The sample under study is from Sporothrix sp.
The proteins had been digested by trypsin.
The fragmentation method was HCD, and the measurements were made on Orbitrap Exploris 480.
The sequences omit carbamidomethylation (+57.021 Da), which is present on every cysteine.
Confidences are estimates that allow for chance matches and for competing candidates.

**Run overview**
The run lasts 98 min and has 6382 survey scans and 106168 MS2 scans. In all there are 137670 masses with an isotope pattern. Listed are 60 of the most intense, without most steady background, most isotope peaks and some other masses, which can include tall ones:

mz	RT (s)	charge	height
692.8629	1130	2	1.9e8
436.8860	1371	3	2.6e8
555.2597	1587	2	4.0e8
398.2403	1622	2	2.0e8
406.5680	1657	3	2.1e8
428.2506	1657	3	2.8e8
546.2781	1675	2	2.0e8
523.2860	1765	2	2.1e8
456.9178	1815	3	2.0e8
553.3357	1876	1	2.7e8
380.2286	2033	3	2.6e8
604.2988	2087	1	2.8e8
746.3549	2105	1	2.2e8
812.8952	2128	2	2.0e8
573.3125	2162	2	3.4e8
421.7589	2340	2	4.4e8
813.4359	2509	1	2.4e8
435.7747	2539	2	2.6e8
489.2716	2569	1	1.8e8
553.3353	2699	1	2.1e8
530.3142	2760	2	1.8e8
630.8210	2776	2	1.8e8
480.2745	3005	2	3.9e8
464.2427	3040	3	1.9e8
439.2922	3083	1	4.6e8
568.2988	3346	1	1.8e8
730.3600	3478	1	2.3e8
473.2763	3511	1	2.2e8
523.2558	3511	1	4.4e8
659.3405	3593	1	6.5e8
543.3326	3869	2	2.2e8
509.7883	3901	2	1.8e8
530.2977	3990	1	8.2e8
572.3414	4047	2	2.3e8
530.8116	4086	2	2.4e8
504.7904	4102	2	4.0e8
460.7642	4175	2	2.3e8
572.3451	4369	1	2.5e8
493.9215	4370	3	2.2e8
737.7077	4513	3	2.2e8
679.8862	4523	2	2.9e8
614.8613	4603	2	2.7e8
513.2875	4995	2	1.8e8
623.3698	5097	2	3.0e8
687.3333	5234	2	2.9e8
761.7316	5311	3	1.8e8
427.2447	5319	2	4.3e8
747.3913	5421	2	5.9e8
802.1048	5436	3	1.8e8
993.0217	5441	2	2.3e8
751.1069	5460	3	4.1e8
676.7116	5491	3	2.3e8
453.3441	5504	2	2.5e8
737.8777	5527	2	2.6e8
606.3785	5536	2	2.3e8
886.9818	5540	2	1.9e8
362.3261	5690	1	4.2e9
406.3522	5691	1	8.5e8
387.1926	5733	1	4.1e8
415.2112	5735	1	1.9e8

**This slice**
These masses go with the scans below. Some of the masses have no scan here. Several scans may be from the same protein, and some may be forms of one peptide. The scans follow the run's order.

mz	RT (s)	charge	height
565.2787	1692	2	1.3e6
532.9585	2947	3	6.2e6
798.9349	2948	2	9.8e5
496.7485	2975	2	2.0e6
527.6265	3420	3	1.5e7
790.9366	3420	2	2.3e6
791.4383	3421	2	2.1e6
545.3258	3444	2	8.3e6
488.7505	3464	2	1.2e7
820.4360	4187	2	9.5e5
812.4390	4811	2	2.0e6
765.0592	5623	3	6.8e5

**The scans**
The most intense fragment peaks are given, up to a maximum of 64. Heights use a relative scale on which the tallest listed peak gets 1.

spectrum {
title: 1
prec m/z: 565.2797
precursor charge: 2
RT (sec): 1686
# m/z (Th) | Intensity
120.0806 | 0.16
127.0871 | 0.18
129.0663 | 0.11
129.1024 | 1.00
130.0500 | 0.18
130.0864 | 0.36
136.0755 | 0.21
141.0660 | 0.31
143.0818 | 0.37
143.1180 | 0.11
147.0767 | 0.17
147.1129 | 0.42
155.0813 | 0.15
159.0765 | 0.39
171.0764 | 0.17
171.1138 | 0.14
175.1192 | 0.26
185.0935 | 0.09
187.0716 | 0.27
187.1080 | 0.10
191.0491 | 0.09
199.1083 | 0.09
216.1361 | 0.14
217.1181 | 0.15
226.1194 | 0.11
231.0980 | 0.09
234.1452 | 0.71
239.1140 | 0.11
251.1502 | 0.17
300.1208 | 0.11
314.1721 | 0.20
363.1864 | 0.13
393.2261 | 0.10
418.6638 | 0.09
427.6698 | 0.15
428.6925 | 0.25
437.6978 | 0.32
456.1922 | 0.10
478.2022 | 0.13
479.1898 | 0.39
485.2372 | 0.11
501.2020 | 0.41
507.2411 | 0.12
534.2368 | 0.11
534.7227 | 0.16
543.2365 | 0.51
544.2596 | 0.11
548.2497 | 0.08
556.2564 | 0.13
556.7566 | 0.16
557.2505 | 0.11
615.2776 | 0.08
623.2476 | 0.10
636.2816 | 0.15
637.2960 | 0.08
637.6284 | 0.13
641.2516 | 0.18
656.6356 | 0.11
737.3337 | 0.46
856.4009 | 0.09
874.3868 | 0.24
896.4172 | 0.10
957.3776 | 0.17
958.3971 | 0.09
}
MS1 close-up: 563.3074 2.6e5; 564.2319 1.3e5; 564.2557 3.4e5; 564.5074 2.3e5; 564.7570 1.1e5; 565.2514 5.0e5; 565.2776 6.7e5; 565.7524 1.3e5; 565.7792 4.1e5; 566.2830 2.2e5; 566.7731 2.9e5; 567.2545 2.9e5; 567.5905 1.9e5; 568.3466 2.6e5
Possible peptides:
1. [+43.0058]-VLHTETGDSK	fairly high, 90%
Source protein: 3-hydroxybutyryl-CoA dehydrogenase (SEUCBS140593_005067, A0ABP0BTN7, Sporothrix eucalyptigena)
Annotated peaks:
y1+ 147.1129
y2+ 234.1452
y5+ 507.2411
y6+ 636.2816
y7+ 737.3337
y8+ 874.3868
y8++ 437.6978
b1+ 143.0818
b3+ 393.2261
b8+ 896.4172
y1-H2O+ 129.1024
y1-NH3+ 130.0864
y2-H2O+ 216.1361
y2-NH3+ 217.1181
y8-H2O++ 428.6925
y9-H2O++ 485.2372
prec-NH3++ 556.7566

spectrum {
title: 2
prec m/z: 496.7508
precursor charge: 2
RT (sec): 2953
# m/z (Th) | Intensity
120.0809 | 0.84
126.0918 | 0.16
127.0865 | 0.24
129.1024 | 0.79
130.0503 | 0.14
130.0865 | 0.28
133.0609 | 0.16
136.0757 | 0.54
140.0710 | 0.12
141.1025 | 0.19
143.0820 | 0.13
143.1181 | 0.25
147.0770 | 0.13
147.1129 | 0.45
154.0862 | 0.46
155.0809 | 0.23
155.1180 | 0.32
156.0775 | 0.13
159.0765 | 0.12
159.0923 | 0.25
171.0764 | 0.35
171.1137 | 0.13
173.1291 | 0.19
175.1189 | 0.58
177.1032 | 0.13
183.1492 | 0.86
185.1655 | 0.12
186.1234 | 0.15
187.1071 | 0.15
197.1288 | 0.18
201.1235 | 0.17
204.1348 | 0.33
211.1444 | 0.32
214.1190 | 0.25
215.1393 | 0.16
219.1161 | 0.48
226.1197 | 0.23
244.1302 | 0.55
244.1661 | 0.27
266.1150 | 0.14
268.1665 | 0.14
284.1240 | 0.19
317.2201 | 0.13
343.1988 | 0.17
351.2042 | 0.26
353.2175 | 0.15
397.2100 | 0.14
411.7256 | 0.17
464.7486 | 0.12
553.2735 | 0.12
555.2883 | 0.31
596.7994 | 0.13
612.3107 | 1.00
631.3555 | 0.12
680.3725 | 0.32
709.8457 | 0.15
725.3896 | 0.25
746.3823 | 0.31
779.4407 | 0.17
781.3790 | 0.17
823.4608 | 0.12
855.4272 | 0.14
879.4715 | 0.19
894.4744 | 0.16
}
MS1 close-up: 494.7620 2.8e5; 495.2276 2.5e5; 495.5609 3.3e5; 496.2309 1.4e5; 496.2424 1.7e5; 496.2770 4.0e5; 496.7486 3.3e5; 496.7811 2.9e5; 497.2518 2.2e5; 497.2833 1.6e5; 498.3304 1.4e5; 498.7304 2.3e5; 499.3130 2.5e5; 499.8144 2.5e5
Possible peptides:
1. M[+15.9949]VDAGWLGK	fairly high, 90%
Source protein: 3-hydroxybutyryl-CoA dehydrogenase (SEUCBS140593_005067, A0ABP0BTN7, Sporothrix eucalyptigena)
Annotated peaks:
y1+ 147.1129
y2+ 204.1348
y3+ 317.2201
y6+ 631.3555
y7+ 746.3823
y1-H2O+ 129.1024
y1-NH3+ 130.0865
y2-H2O+ 186.1234
y2-NH3+ 187.1071
a2+ 219.1161
prec-CH4SO++ 464.7486
Imm-W 159.0923

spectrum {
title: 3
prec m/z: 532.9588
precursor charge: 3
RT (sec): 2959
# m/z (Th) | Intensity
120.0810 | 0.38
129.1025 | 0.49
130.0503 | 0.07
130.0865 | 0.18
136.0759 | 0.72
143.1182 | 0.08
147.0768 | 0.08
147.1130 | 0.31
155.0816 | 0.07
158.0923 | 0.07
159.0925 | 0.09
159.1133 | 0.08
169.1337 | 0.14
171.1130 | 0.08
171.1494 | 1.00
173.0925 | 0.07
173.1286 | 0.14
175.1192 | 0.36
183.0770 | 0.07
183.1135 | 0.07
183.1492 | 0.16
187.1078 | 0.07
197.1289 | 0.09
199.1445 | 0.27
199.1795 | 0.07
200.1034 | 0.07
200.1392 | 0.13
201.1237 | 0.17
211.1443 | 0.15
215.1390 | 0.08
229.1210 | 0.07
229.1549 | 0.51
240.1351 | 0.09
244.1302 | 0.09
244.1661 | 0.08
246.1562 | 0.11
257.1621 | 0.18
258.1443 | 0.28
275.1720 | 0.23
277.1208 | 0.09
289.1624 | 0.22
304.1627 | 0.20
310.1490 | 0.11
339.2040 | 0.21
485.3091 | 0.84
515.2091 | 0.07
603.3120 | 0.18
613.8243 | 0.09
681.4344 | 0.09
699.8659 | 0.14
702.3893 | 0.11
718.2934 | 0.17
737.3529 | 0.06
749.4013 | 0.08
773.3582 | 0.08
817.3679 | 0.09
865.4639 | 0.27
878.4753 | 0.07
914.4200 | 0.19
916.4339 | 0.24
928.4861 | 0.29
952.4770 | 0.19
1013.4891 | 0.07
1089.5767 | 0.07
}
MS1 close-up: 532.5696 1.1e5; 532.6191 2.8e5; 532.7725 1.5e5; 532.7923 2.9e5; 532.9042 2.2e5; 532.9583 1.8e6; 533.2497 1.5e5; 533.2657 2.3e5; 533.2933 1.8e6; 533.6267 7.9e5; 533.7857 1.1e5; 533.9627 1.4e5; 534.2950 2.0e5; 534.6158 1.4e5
Possible peptides:
1. VVATHFM[+15.9949]NPVPIQK	high, 99%
Source protein: a variant or close relative of 3-hydroxybutyryl-CoA dehydrogenase (SEUCBS140593_005067, A0ABP0BTN7, Sporothrix eucalyptigena)
Annotated peaks:
y1+ 147.1130
y2+ 275.1720
y4+ 485.3091
y6+ 681.4344
y9+ 1089.5767
y10++ 613.8243
y12++ 699.8659
y13++ 749.4013
b2+ 199.1445
b8+ 916.4339
b9+ 1013.4891
y1-H2O+ 129.1025
y1-NH3+ 130.0865
y2-H2O+ 257.1621
y2-NH3+ 258.1443
a2+ 171.1494
int ATH 310.1490
int PIQ 339.2040
Imm-F 120.0810

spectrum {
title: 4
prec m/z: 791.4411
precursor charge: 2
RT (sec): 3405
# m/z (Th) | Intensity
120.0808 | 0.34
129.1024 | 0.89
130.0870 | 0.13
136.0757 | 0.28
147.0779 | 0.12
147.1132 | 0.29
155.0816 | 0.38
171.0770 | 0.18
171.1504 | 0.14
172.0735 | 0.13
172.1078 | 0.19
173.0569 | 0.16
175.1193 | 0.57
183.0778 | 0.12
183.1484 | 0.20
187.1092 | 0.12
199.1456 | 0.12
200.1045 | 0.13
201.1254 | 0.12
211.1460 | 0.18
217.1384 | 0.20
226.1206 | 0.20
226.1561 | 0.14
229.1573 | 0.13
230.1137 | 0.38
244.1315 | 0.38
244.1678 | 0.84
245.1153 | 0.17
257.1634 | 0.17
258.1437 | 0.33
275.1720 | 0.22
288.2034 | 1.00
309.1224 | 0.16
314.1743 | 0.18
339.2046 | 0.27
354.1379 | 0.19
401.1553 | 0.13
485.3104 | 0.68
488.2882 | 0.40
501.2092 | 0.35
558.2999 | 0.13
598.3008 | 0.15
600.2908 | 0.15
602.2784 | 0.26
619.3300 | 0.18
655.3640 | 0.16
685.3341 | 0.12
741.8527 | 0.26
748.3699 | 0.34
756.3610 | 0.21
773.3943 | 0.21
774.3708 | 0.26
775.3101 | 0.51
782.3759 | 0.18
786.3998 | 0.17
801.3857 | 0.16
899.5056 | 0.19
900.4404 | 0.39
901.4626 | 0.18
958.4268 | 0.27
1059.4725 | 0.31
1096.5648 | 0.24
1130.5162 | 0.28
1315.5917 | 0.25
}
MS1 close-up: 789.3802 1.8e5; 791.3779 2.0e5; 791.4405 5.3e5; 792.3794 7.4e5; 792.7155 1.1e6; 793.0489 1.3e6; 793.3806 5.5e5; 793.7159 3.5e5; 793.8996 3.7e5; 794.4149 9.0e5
Possible peptides:
1. VVATHFMNPVPIQK at M+1	high, 99%
Source protein: a variant or close relative of 3-hydroxybutyryl-CoA dehydrogenase (SEUCBS140593_005067, A0ABP0BTN7, Sporothrix eucalyptigena)
Annotated peaks:
y1+ 147.1132
y2+ 275.1720
y4+ 485.3104
b2+ 199.1456
b6+ 655.3640
b7+ 786.3998
b8+ 900.4404
b10+ 1096.5648
y1-H2O+ 129.1024
y1-NH3+ 130.0870
y2-H2O+ 257.1634
y2-NH3+ 258.1437
a2+ 171.1504
Imm-F 120.0808

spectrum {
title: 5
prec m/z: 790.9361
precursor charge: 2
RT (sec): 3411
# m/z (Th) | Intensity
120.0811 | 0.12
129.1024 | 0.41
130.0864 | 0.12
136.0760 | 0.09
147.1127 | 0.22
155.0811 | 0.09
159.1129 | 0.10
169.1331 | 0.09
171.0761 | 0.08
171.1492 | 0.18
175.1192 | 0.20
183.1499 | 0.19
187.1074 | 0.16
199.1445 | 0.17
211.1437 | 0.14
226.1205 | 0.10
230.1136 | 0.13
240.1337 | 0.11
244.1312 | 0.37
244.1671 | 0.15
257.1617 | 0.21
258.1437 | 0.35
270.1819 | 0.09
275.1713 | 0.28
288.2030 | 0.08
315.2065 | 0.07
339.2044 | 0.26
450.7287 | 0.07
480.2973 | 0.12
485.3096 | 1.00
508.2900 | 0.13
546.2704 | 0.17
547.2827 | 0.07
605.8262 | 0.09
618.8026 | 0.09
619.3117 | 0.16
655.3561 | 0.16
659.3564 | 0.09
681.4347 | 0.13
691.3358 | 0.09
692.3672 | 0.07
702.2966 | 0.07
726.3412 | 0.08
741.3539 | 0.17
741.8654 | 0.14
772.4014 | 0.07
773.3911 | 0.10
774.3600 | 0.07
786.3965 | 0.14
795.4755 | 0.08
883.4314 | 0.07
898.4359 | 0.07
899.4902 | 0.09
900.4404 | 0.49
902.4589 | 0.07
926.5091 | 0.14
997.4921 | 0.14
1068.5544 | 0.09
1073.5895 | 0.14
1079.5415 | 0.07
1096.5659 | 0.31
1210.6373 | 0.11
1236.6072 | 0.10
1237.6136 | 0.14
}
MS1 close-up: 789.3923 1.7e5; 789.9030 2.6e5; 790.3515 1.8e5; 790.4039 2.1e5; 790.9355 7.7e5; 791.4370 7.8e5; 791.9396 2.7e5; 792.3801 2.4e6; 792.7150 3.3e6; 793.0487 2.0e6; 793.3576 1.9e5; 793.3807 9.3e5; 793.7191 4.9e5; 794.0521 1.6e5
Against scan 3, this peptide measures about 16.00 Da lighter. Recurring here: that scan's b2+, y1+, y2+, y4+ and y6+. Moved by the same mass, divided by the ion's charge: that scan's b8+ to 900.4404, b9+ to 997.4921, y9+ to 1073.5895, y10++ to 605.8262.
Possible peptides:
1. VVATHFMNPVPIQK	high, 99%
Source protein: a variant or close relative of 3-hydroxybutyryl-CoA dehydrogenase (SEUCBS140593_005067, A0ABP0BTN7, Sporothrix eucalyptigena)
Annotated peaks:
y1+ 147.1127
y2+ 275.1713
y4+ 485.3096
y6+ 681.4347
y7+ 795.4755
y8+ 926.5091
y9+ 1073.5895
y10+ 1210.6373
y10++ 605.8262
b2+ 199.1445
b3+ 270.1819
b5+ 508.2900
b6+ 655.3561
b7+ 786.3965
b8+ 900.4404
b8++ 450.7287
b9+ 997.4921
b10+ 1096.5659
y1-H2O+ 129.1024
y1-NH3+ 130.0864
y2-H2O+ 257.1617
y2-NH3+ 258.1437
b10-NH3+ 1079.5415
a2+ 171.1492
a5+ 480.2973
int PI-CO 183.1499
int PI 211.1437
int PIQ 339.2044
Imm-F 120.0811

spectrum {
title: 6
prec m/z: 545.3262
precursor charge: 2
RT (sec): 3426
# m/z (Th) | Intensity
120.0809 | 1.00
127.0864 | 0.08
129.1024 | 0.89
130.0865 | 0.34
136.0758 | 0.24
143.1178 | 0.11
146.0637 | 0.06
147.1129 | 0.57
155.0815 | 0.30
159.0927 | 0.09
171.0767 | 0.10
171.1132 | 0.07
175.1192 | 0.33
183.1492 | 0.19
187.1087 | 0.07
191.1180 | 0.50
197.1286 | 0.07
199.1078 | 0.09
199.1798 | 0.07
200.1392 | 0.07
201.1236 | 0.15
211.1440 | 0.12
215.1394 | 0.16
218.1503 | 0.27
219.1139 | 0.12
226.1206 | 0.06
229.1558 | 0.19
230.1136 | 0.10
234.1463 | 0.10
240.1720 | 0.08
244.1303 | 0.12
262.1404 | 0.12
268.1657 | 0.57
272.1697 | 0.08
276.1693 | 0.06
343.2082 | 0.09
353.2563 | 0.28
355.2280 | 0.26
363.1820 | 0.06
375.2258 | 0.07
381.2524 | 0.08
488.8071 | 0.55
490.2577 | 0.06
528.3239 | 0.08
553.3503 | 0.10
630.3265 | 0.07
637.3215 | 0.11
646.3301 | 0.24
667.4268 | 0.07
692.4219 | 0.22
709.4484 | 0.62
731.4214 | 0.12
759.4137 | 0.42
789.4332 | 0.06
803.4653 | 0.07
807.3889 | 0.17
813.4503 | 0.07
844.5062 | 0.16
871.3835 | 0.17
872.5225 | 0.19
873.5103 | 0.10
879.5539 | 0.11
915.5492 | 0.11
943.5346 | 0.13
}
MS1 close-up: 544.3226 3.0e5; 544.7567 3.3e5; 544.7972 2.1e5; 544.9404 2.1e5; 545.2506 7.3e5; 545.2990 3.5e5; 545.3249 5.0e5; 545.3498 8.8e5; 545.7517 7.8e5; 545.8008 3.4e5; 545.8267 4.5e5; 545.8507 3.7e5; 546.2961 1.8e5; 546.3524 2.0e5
Possible peptides:
1. [+43.0058]-YRPSVLLAK	medium, 80%
2. another sequence or form	very low, 20%
Source protein: 3-hydroxybutyryl-CoA dehydrogenase (SEUCBS140593_005067, A0ABP0BTN7, Sporothrix eucalyptigena), if the peptide is right
Annotated peaks:
y1+ 147.1129
y2+ 218.1503
b5+ 646.3301
b6+ 759.4137
b8+ 943.5346
y1-H2O+ 129.1024
y1-NH3+ 130.0865
y2-H2O+ 200.1392
y2-NH3+ 201.1236
a6+ 731.4214
Imm-Y 136.0758

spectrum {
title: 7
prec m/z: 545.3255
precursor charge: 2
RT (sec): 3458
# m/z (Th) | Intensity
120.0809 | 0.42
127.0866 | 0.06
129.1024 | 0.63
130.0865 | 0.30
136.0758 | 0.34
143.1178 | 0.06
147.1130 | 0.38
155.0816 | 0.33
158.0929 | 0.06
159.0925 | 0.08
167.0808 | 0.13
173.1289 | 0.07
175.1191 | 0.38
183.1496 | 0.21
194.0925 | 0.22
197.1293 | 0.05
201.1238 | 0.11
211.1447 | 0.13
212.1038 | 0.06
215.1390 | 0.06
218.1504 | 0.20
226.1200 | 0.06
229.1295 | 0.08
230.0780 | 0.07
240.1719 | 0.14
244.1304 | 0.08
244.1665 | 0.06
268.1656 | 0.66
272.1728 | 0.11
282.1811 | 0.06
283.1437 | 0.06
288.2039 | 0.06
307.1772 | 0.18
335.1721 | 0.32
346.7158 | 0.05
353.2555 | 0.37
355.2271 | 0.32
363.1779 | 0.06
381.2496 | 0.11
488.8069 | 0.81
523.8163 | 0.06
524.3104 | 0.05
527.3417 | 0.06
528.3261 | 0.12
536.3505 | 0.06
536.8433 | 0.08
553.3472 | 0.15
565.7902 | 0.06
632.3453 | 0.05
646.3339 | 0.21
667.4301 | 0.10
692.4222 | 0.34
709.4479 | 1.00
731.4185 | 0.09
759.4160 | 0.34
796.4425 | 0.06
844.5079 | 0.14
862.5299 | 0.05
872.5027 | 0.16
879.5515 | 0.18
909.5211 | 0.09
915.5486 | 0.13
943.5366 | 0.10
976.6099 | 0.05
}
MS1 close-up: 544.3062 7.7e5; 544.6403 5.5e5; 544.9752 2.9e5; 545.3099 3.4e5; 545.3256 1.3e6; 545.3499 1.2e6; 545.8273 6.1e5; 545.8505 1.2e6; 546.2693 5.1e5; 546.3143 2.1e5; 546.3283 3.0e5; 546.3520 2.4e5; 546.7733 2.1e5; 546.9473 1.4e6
Possible peptides:
1. [+43.0058]-YRPSVLLAK	low, 60%
2. another sequence or form	low, 40%
Source protein: 3-hydroxybutyryl-CoA dehydrogenase (SEUCBS140593_005067, A0ABP0BTN7, Sporothrix eucalyptigena), if the peptide is right
Annotated peaks:
y1+ 147.1130
y2+ 218.1504
b2+ 363.1779
b5+ 646.3339
b6+ 759.4160
b7+ 872.5027
b8+ 943.5366
y1-H2O+ 129.1024
y1-NH3+ 130.0865
y2-NH3+ 201.1238
a6+ 731.4185
a7+ 844.5079
a8+ 915.5486
Imm-Y 136.0758

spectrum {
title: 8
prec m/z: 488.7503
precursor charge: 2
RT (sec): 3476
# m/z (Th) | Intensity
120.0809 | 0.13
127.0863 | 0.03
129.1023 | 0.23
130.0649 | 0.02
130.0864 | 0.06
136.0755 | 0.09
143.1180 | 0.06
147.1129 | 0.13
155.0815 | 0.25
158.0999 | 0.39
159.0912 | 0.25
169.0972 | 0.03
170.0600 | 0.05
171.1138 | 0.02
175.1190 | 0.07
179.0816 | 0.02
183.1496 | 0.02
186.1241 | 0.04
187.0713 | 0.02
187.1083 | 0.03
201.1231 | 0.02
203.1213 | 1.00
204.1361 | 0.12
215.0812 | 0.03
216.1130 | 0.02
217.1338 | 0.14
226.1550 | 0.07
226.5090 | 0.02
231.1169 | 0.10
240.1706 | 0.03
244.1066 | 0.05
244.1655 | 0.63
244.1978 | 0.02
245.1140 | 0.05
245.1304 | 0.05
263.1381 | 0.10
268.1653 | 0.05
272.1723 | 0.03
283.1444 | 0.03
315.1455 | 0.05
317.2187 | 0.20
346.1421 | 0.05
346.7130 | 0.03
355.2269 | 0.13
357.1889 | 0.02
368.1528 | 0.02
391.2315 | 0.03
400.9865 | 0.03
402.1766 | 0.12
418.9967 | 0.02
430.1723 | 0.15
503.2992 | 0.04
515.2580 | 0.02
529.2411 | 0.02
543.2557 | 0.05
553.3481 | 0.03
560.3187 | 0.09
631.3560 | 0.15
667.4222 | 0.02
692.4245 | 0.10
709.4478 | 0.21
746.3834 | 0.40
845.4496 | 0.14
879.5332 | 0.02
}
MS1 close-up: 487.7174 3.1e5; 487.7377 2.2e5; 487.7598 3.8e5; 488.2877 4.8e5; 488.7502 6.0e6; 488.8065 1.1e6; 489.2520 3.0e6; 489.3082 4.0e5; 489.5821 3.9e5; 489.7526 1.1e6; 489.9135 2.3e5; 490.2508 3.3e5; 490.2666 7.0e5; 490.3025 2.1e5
Relative to scan 2, this peptide measures about 16.00 Da lighter. Recurring here: scan 2's y1+, y2+, y3+, y6+ and y7+.
Possible peptides:
1. MVDAGWLGK	high, 99%
Source protein: 3-hydroxybutyryl-CoA dehydrogenase (SEUCBS140593_005067, A0ABP0BTN7, Sporothrix eucalyptigena)
Annotated peaks:
y1+ 147.1129
y2+ 204.1361
y3+ 317.2187
y4+ 503.2992
y5+ 560.3187
y6+ 631.3560
y7+ 746.3834
y8+ 845.4496
b2+ 231.1169
b3+ 346.1421
y1-H2O+ 129.1023
y1-NH3+ 130.0864
y2-H2O+ 186.1241
y2-NH3+ 187.1083
a2+ 203.1213
int LG-CO 143.1180
int LG 171.1138
int DA 187.0713
int GW-CO 216.1130
int GW 244.1066
int AGW 315.1455
int DAGW 430.1723
Imm-W 159.0912

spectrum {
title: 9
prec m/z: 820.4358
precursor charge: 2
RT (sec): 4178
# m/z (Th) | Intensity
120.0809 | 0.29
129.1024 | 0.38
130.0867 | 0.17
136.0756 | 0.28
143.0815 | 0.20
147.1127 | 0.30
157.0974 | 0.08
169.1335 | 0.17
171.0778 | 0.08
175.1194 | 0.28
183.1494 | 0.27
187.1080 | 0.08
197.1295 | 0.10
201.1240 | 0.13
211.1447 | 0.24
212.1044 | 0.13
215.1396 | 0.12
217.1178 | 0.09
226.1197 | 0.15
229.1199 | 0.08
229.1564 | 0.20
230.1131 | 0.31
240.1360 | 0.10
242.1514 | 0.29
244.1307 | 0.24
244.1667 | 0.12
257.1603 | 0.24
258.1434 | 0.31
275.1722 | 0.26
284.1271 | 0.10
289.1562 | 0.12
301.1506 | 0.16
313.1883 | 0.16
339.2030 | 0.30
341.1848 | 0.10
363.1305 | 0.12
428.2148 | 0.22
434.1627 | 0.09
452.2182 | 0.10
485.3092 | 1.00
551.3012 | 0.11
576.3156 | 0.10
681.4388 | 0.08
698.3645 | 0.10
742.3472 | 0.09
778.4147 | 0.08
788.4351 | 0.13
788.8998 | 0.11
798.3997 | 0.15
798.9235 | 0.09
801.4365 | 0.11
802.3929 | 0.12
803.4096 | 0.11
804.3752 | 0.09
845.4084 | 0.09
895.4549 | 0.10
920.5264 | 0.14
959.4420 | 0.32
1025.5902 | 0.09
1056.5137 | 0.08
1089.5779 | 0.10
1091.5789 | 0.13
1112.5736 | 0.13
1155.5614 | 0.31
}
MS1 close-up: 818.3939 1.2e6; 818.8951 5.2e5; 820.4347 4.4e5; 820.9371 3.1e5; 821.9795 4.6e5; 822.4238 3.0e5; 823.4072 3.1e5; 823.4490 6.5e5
Compared with scan 3, this peptide measures about 43.00 Da heavier. Recurring here: scan 3's y1+, y2+, y4+, y6+ and y9+. Moved by the same mass: that scan's b2+ to 242.1514, b8+ to 959.4420, b9+ to 1056.5137.
Possible peptides:
1. [+43.0058]-VVATHFM[+15.9949]NPVPIQK	fairly high, 85%
2. another sequence or form	very low, 15%
Source protein: a variant or close relative of 3-hydroxybutyryl-CoA dehydrogenase (SEUCBS140593_005067, A0ABP0BTN7, Sporothrix eucalyptigena)
Annotated peaks:
y1+ 147.1127
y2+ 275.1722
y4+ 485.3092
y6+ 681.4388
y9+ 1089.5779
b1+ 143.0815
b2+ 242.1514
b3+ 313.1883
b5+ 551.3012
b6+ 698.3645
b7+ 845.4084
b8+ 959.4420
b9+ 1056.5137
b10+ 1155.5614
y1-H2O+ 129.1024
y1-NH3+ 130.0867
y2-H2O+ 257.1603
y2-NH3+ 258.1434
prec-CH4SO++ 788.4351
int PIQ 339.2030
Imm-F 120.0809

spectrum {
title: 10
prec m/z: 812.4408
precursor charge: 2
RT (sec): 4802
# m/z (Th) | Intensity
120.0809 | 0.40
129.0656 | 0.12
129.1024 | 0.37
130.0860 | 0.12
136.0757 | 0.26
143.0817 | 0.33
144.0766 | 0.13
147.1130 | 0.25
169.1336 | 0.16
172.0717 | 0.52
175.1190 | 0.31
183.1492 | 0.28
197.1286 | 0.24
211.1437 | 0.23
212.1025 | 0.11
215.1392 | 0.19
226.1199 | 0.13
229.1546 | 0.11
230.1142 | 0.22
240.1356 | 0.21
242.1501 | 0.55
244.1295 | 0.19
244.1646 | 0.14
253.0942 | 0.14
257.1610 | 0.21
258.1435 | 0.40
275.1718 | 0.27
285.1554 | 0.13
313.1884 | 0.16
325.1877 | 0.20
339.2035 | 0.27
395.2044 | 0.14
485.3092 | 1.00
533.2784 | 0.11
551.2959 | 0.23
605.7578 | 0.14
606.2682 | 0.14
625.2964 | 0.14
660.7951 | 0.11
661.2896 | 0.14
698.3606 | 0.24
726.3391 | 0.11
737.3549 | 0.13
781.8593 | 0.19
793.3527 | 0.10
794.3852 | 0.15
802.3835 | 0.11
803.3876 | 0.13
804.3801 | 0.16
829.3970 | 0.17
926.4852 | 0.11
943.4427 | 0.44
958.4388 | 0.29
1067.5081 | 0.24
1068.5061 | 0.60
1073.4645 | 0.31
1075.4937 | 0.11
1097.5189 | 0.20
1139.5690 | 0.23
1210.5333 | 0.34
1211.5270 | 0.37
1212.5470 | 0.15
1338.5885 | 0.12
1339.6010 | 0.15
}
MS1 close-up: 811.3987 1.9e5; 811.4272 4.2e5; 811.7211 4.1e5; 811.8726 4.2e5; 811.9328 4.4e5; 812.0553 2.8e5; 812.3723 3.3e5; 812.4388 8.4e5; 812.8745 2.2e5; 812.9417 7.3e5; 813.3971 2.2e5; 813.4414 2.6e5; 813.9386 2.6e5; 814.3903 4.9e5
Relative to scan 9, this peptide measures about 15.99 Da lighter. Shared peaks include scan 9's b1+, b2+, b3+, b5+, b6+, y1+, y2+ and y4+. Moved by the same mass: scan 9's b8+ to 943.4427, b10+ to 1139.5690.
Possible peptides:
1. [+43.0058]-VVATHFMNPVPIQK	fairly high, 85%
2. another sequence or form	very low, 15%
Source protein: a variant or close relative of 3-hydroxybutyryl-CoA dehydrogenase (SEUCBS140593_005067, A0ABP0BTN7, Sporothrix eucalyptigena)
Annotated peaks:
y1+ 147.1130
y2+ 275.1718
y4+ 485.3092
b1+ 143.0817
b2+ 242.1501
b3+ 313.1884
b5+ 551.2959
b6+ 698.3606
b7+ 829.3970
b8+ 943.4427
b10+ 1139.5690
y1-H2O+ 129.1024
y1-NH3+ 130.0860
y2-H2O+ 257.1610
y2-NH3+ 258.1435
b5-H2O+ 533.2784
int PIQ 339.2035
Imm-F 120.0809

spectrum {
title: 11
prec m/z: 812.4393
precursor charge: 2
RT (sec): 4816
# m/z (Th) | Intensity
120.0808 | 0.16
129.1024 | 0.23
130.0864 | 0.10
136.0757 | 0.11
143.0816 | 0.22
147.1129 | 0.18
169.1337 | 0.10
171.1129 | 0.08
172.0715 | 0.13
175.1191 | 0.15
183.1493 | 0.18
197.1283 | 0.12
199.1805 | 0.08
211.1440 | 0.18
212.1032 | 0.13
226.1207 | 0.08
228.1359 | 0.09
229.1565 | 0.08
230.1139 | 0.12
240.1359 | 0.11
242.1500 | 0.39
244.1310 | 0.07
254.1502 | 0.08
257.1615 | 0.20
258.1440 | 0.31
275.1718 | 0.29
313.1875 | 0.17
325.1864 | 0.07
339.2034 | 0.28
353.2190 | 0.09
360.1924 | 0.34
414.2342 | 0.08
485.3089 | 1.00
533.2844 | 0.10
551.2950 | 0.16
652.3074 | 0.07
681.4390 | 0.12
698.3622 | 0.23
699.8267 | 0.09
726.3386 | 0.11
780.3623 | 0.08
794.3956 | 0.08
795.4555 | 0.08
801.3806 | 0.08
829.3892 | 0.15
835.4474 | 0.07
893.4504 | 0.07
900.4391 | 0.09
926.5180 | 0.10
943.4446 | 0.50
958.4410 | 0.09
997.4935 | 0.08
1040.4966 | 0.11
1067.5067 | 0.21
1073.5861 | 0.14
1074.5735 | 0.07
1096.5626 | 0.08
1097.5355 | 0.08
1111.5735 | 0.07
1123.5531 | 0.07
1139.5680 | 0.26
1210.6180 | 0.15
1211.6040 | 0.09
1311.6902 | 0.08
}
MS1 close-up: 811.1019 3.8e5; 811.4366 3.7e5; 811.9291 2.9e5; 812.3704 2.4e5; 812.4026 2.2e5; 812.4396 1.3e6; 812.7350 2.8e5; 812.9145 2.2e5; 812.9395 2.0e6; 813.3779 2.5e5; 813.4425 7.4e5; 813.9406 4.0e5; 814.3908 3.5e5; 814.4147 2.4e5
The same precursor as scan 10 and at about the same time. Recurring here: scan 10's b3+, b5+, b6+, b8+, b10+, y1+, y2+ and y4+.
Possible peptides:
1. [+43.0058]-VVATHFMNPVPIQK	fairly high, 90%
Source protein: a variant or close relative of 3-hydroxybutyryl-CoA dehydrogenase (SEUCBS140593_005067, A0ABP0BTN7, Sporothrix eucalyptigena)
Annotated peaks:
y1+ 147.1129
y2+ 275.1718
y4+ 485.3089
y8+ 926.5180
y9+ 1073.5861
y11+ 1311.6902
b1+ 143.0816
b2+ 242.1500
b3+ 313.1875
b4+ 414.2342
b5+ 551.2950
b6+ 698.3622
b8+ 943.4446
b9+ 1040.4966
b10+ 1139.5680
y1-H2O+ 129.1024
y1-NH3+ 130.0864
y2-H2O+ 257.1615
y2-NH3+ 258.1440
b5-H2O+ 533.2844
a10+ 1111.5735
int PV-CO 169.1337
int VA 171.1129
int PI-CO 183.1493
int PV 197.1283
int PI 211.1440
int NP 212.1032
int PIQ 339.2034
Imm-F 120.0808

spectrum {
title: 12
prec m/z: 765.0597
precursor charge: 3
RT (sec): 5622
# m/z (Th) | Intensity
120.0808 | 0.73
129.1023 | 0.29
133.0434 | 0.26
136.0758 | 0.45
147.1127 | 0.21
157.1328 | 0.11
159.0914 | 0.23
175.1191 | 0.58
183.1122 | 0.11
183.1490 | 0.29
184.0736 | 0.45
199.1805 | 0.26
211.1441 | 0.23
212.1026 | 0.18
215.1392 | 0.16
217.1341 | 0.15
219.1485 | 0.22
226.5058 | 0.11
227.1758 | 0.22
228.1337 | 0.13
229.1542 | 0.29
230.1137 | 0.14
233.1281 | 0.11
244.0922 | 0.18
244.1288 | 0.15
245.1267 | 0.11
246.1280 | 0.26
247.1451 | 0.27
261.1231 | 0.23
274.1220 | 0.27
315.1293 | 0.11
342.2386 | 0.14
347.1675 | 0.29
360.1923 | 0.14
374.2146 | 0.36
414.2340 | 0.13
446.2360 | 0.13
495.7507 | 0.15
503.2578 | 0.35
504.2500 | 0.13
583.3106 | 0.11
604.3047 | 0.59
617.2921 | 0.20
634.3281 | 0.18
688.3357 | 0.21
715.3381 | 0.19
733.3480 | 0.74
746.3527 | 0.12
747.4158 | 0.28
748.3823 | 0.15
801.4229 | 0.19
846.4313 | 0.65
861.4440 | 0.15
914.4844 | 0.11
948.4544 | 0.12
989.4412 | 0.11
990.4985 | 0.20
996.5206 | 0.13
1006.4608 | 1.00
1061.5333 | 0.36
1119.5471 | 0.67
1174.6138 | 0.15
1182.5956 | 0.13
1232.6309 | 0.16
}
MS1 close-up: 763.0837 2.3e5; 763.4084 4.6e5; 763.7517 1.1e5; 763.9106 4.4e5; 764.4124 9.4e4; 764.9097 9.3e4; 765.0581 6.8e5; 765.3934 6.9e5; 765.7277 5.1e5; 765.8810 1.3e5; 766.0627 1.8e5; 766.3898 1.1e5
Possible peptides:
1. ILM[+15.9949]PYINEAIICLETGVGDR	high, 99%
Source protein: 3-hydroxybutyryl-CoA dehydrogenase (SEUCBS140593_005067, A0ABP0BTN7, Sporothrix eucalyptigena)
Annotated peaks:
y1+ 175.1191
y3+ 347.1675
y4+ 446.2360
y5+ 503.2578
y6+ 604.3047
y7+ 733.3480
y8+ 846.4313
y9+ 1006.4608
y10+ 1119.5471
y11+ 1232.6309
b2+ 227.1758
b3+ 374.2146
b5+ 634.3281
b6+ 747.4158
b8+ 990.4985
b9+ 1061.5333
b10+ 1174.6138
y7-H2O+ 715.3381
y9-NH3+ 989.4412
a2+ 199.1805
int IN 228.1337
int PY-CO 233.1281
int NE 244.0922
int IC-CO 246.1280
int PY 261.1231
int IC 274.1220
int NEA 315.1293
int PYINE 617.2921
Imm-C(cam) 133.0434
Imm-Y 136.0758

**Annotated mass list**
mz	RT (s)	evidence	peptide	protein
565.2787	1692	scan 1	[+43.0058]-VLHTETGDSK	3-hydroxybutyryl-CoA dehydrogenase (A0ABP0BTN7)
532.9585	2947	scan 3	VVATHFM[+15.9949]NPVPIQK	a variant or close relative of 3-hydroxybutyryl-CoA dehydrogenase (A0ABP0BTN7)
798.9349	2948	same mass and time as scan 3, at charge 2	VVATHFM[+15.9949]NPVPIQK	a variant or close relative of 3-hydroxybutyryl-CoA dehydrogenase (A0ABP0BTN7)
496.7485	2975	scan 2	M[+15.9949]VDAGWLGK	3-hydroxybutyryl-CoA dehydrogenase (A0ABP0BTN7)
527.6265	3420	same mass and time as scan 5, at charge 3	VVATHFMNPVPIQK	a variant or close relative of 3-hydroxybutyryl-CoA dehydrogenase (A0ABP0BTN7)
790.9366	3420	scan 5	VVATHFMNPVPIQK	a variant or close relative of 3-hydroxybutyryl-CoA dehydrogenase (A0ABP0BTN7)
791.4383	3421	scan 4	VVATHFMNPVPIQK at M+1	a variant or close relative of 3-hydroxybutyryl-CoA dehydrogenase (A0ABP0BTN7)
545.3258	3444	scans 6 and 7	[+43.0058]-YRPSVLLAK (uncertain)	3-hydroxybutyryl-CoA dehydrogenase (A0ABP0BTN7), if the peptide is right
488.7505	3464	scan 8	MVDAGWLGK	3-hydroxybutyryl-CoA dehydrogenase (A0ABP0BTN7)
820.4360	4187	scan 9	[+43.0058]-VVATHFM[+15.9949]NPVPIQK	a variant or close relative of 3-hydroxybutyryl-CoA dehydrogenase (A0ABP0BTN7)
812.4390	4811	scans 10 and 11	[+43.0058]-VVATHFMNPVPIQK	a variant or close relative of 3-hydroxybutyryl-CoA dehydrogenase (A0ABP0BTN7)
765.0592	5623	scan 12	ILM[+15.9949]PYINEAIICLETGVGDR	3-hydroxybutyryl-CoA dehydrogenase (A0ABP0BTN7)

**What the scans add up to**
- Scans 1, 2, 3, 4, 5, 8, 9, 10, 11 and 12: 4 peptides of 3-hydroxybutyryl-CoA dehydrogenase (SEUCBS140593_005067, A0ABP0BTN7, Sporothrix eucalyptigena) or of its close relatives. Scans 6 and 7 may belong here too.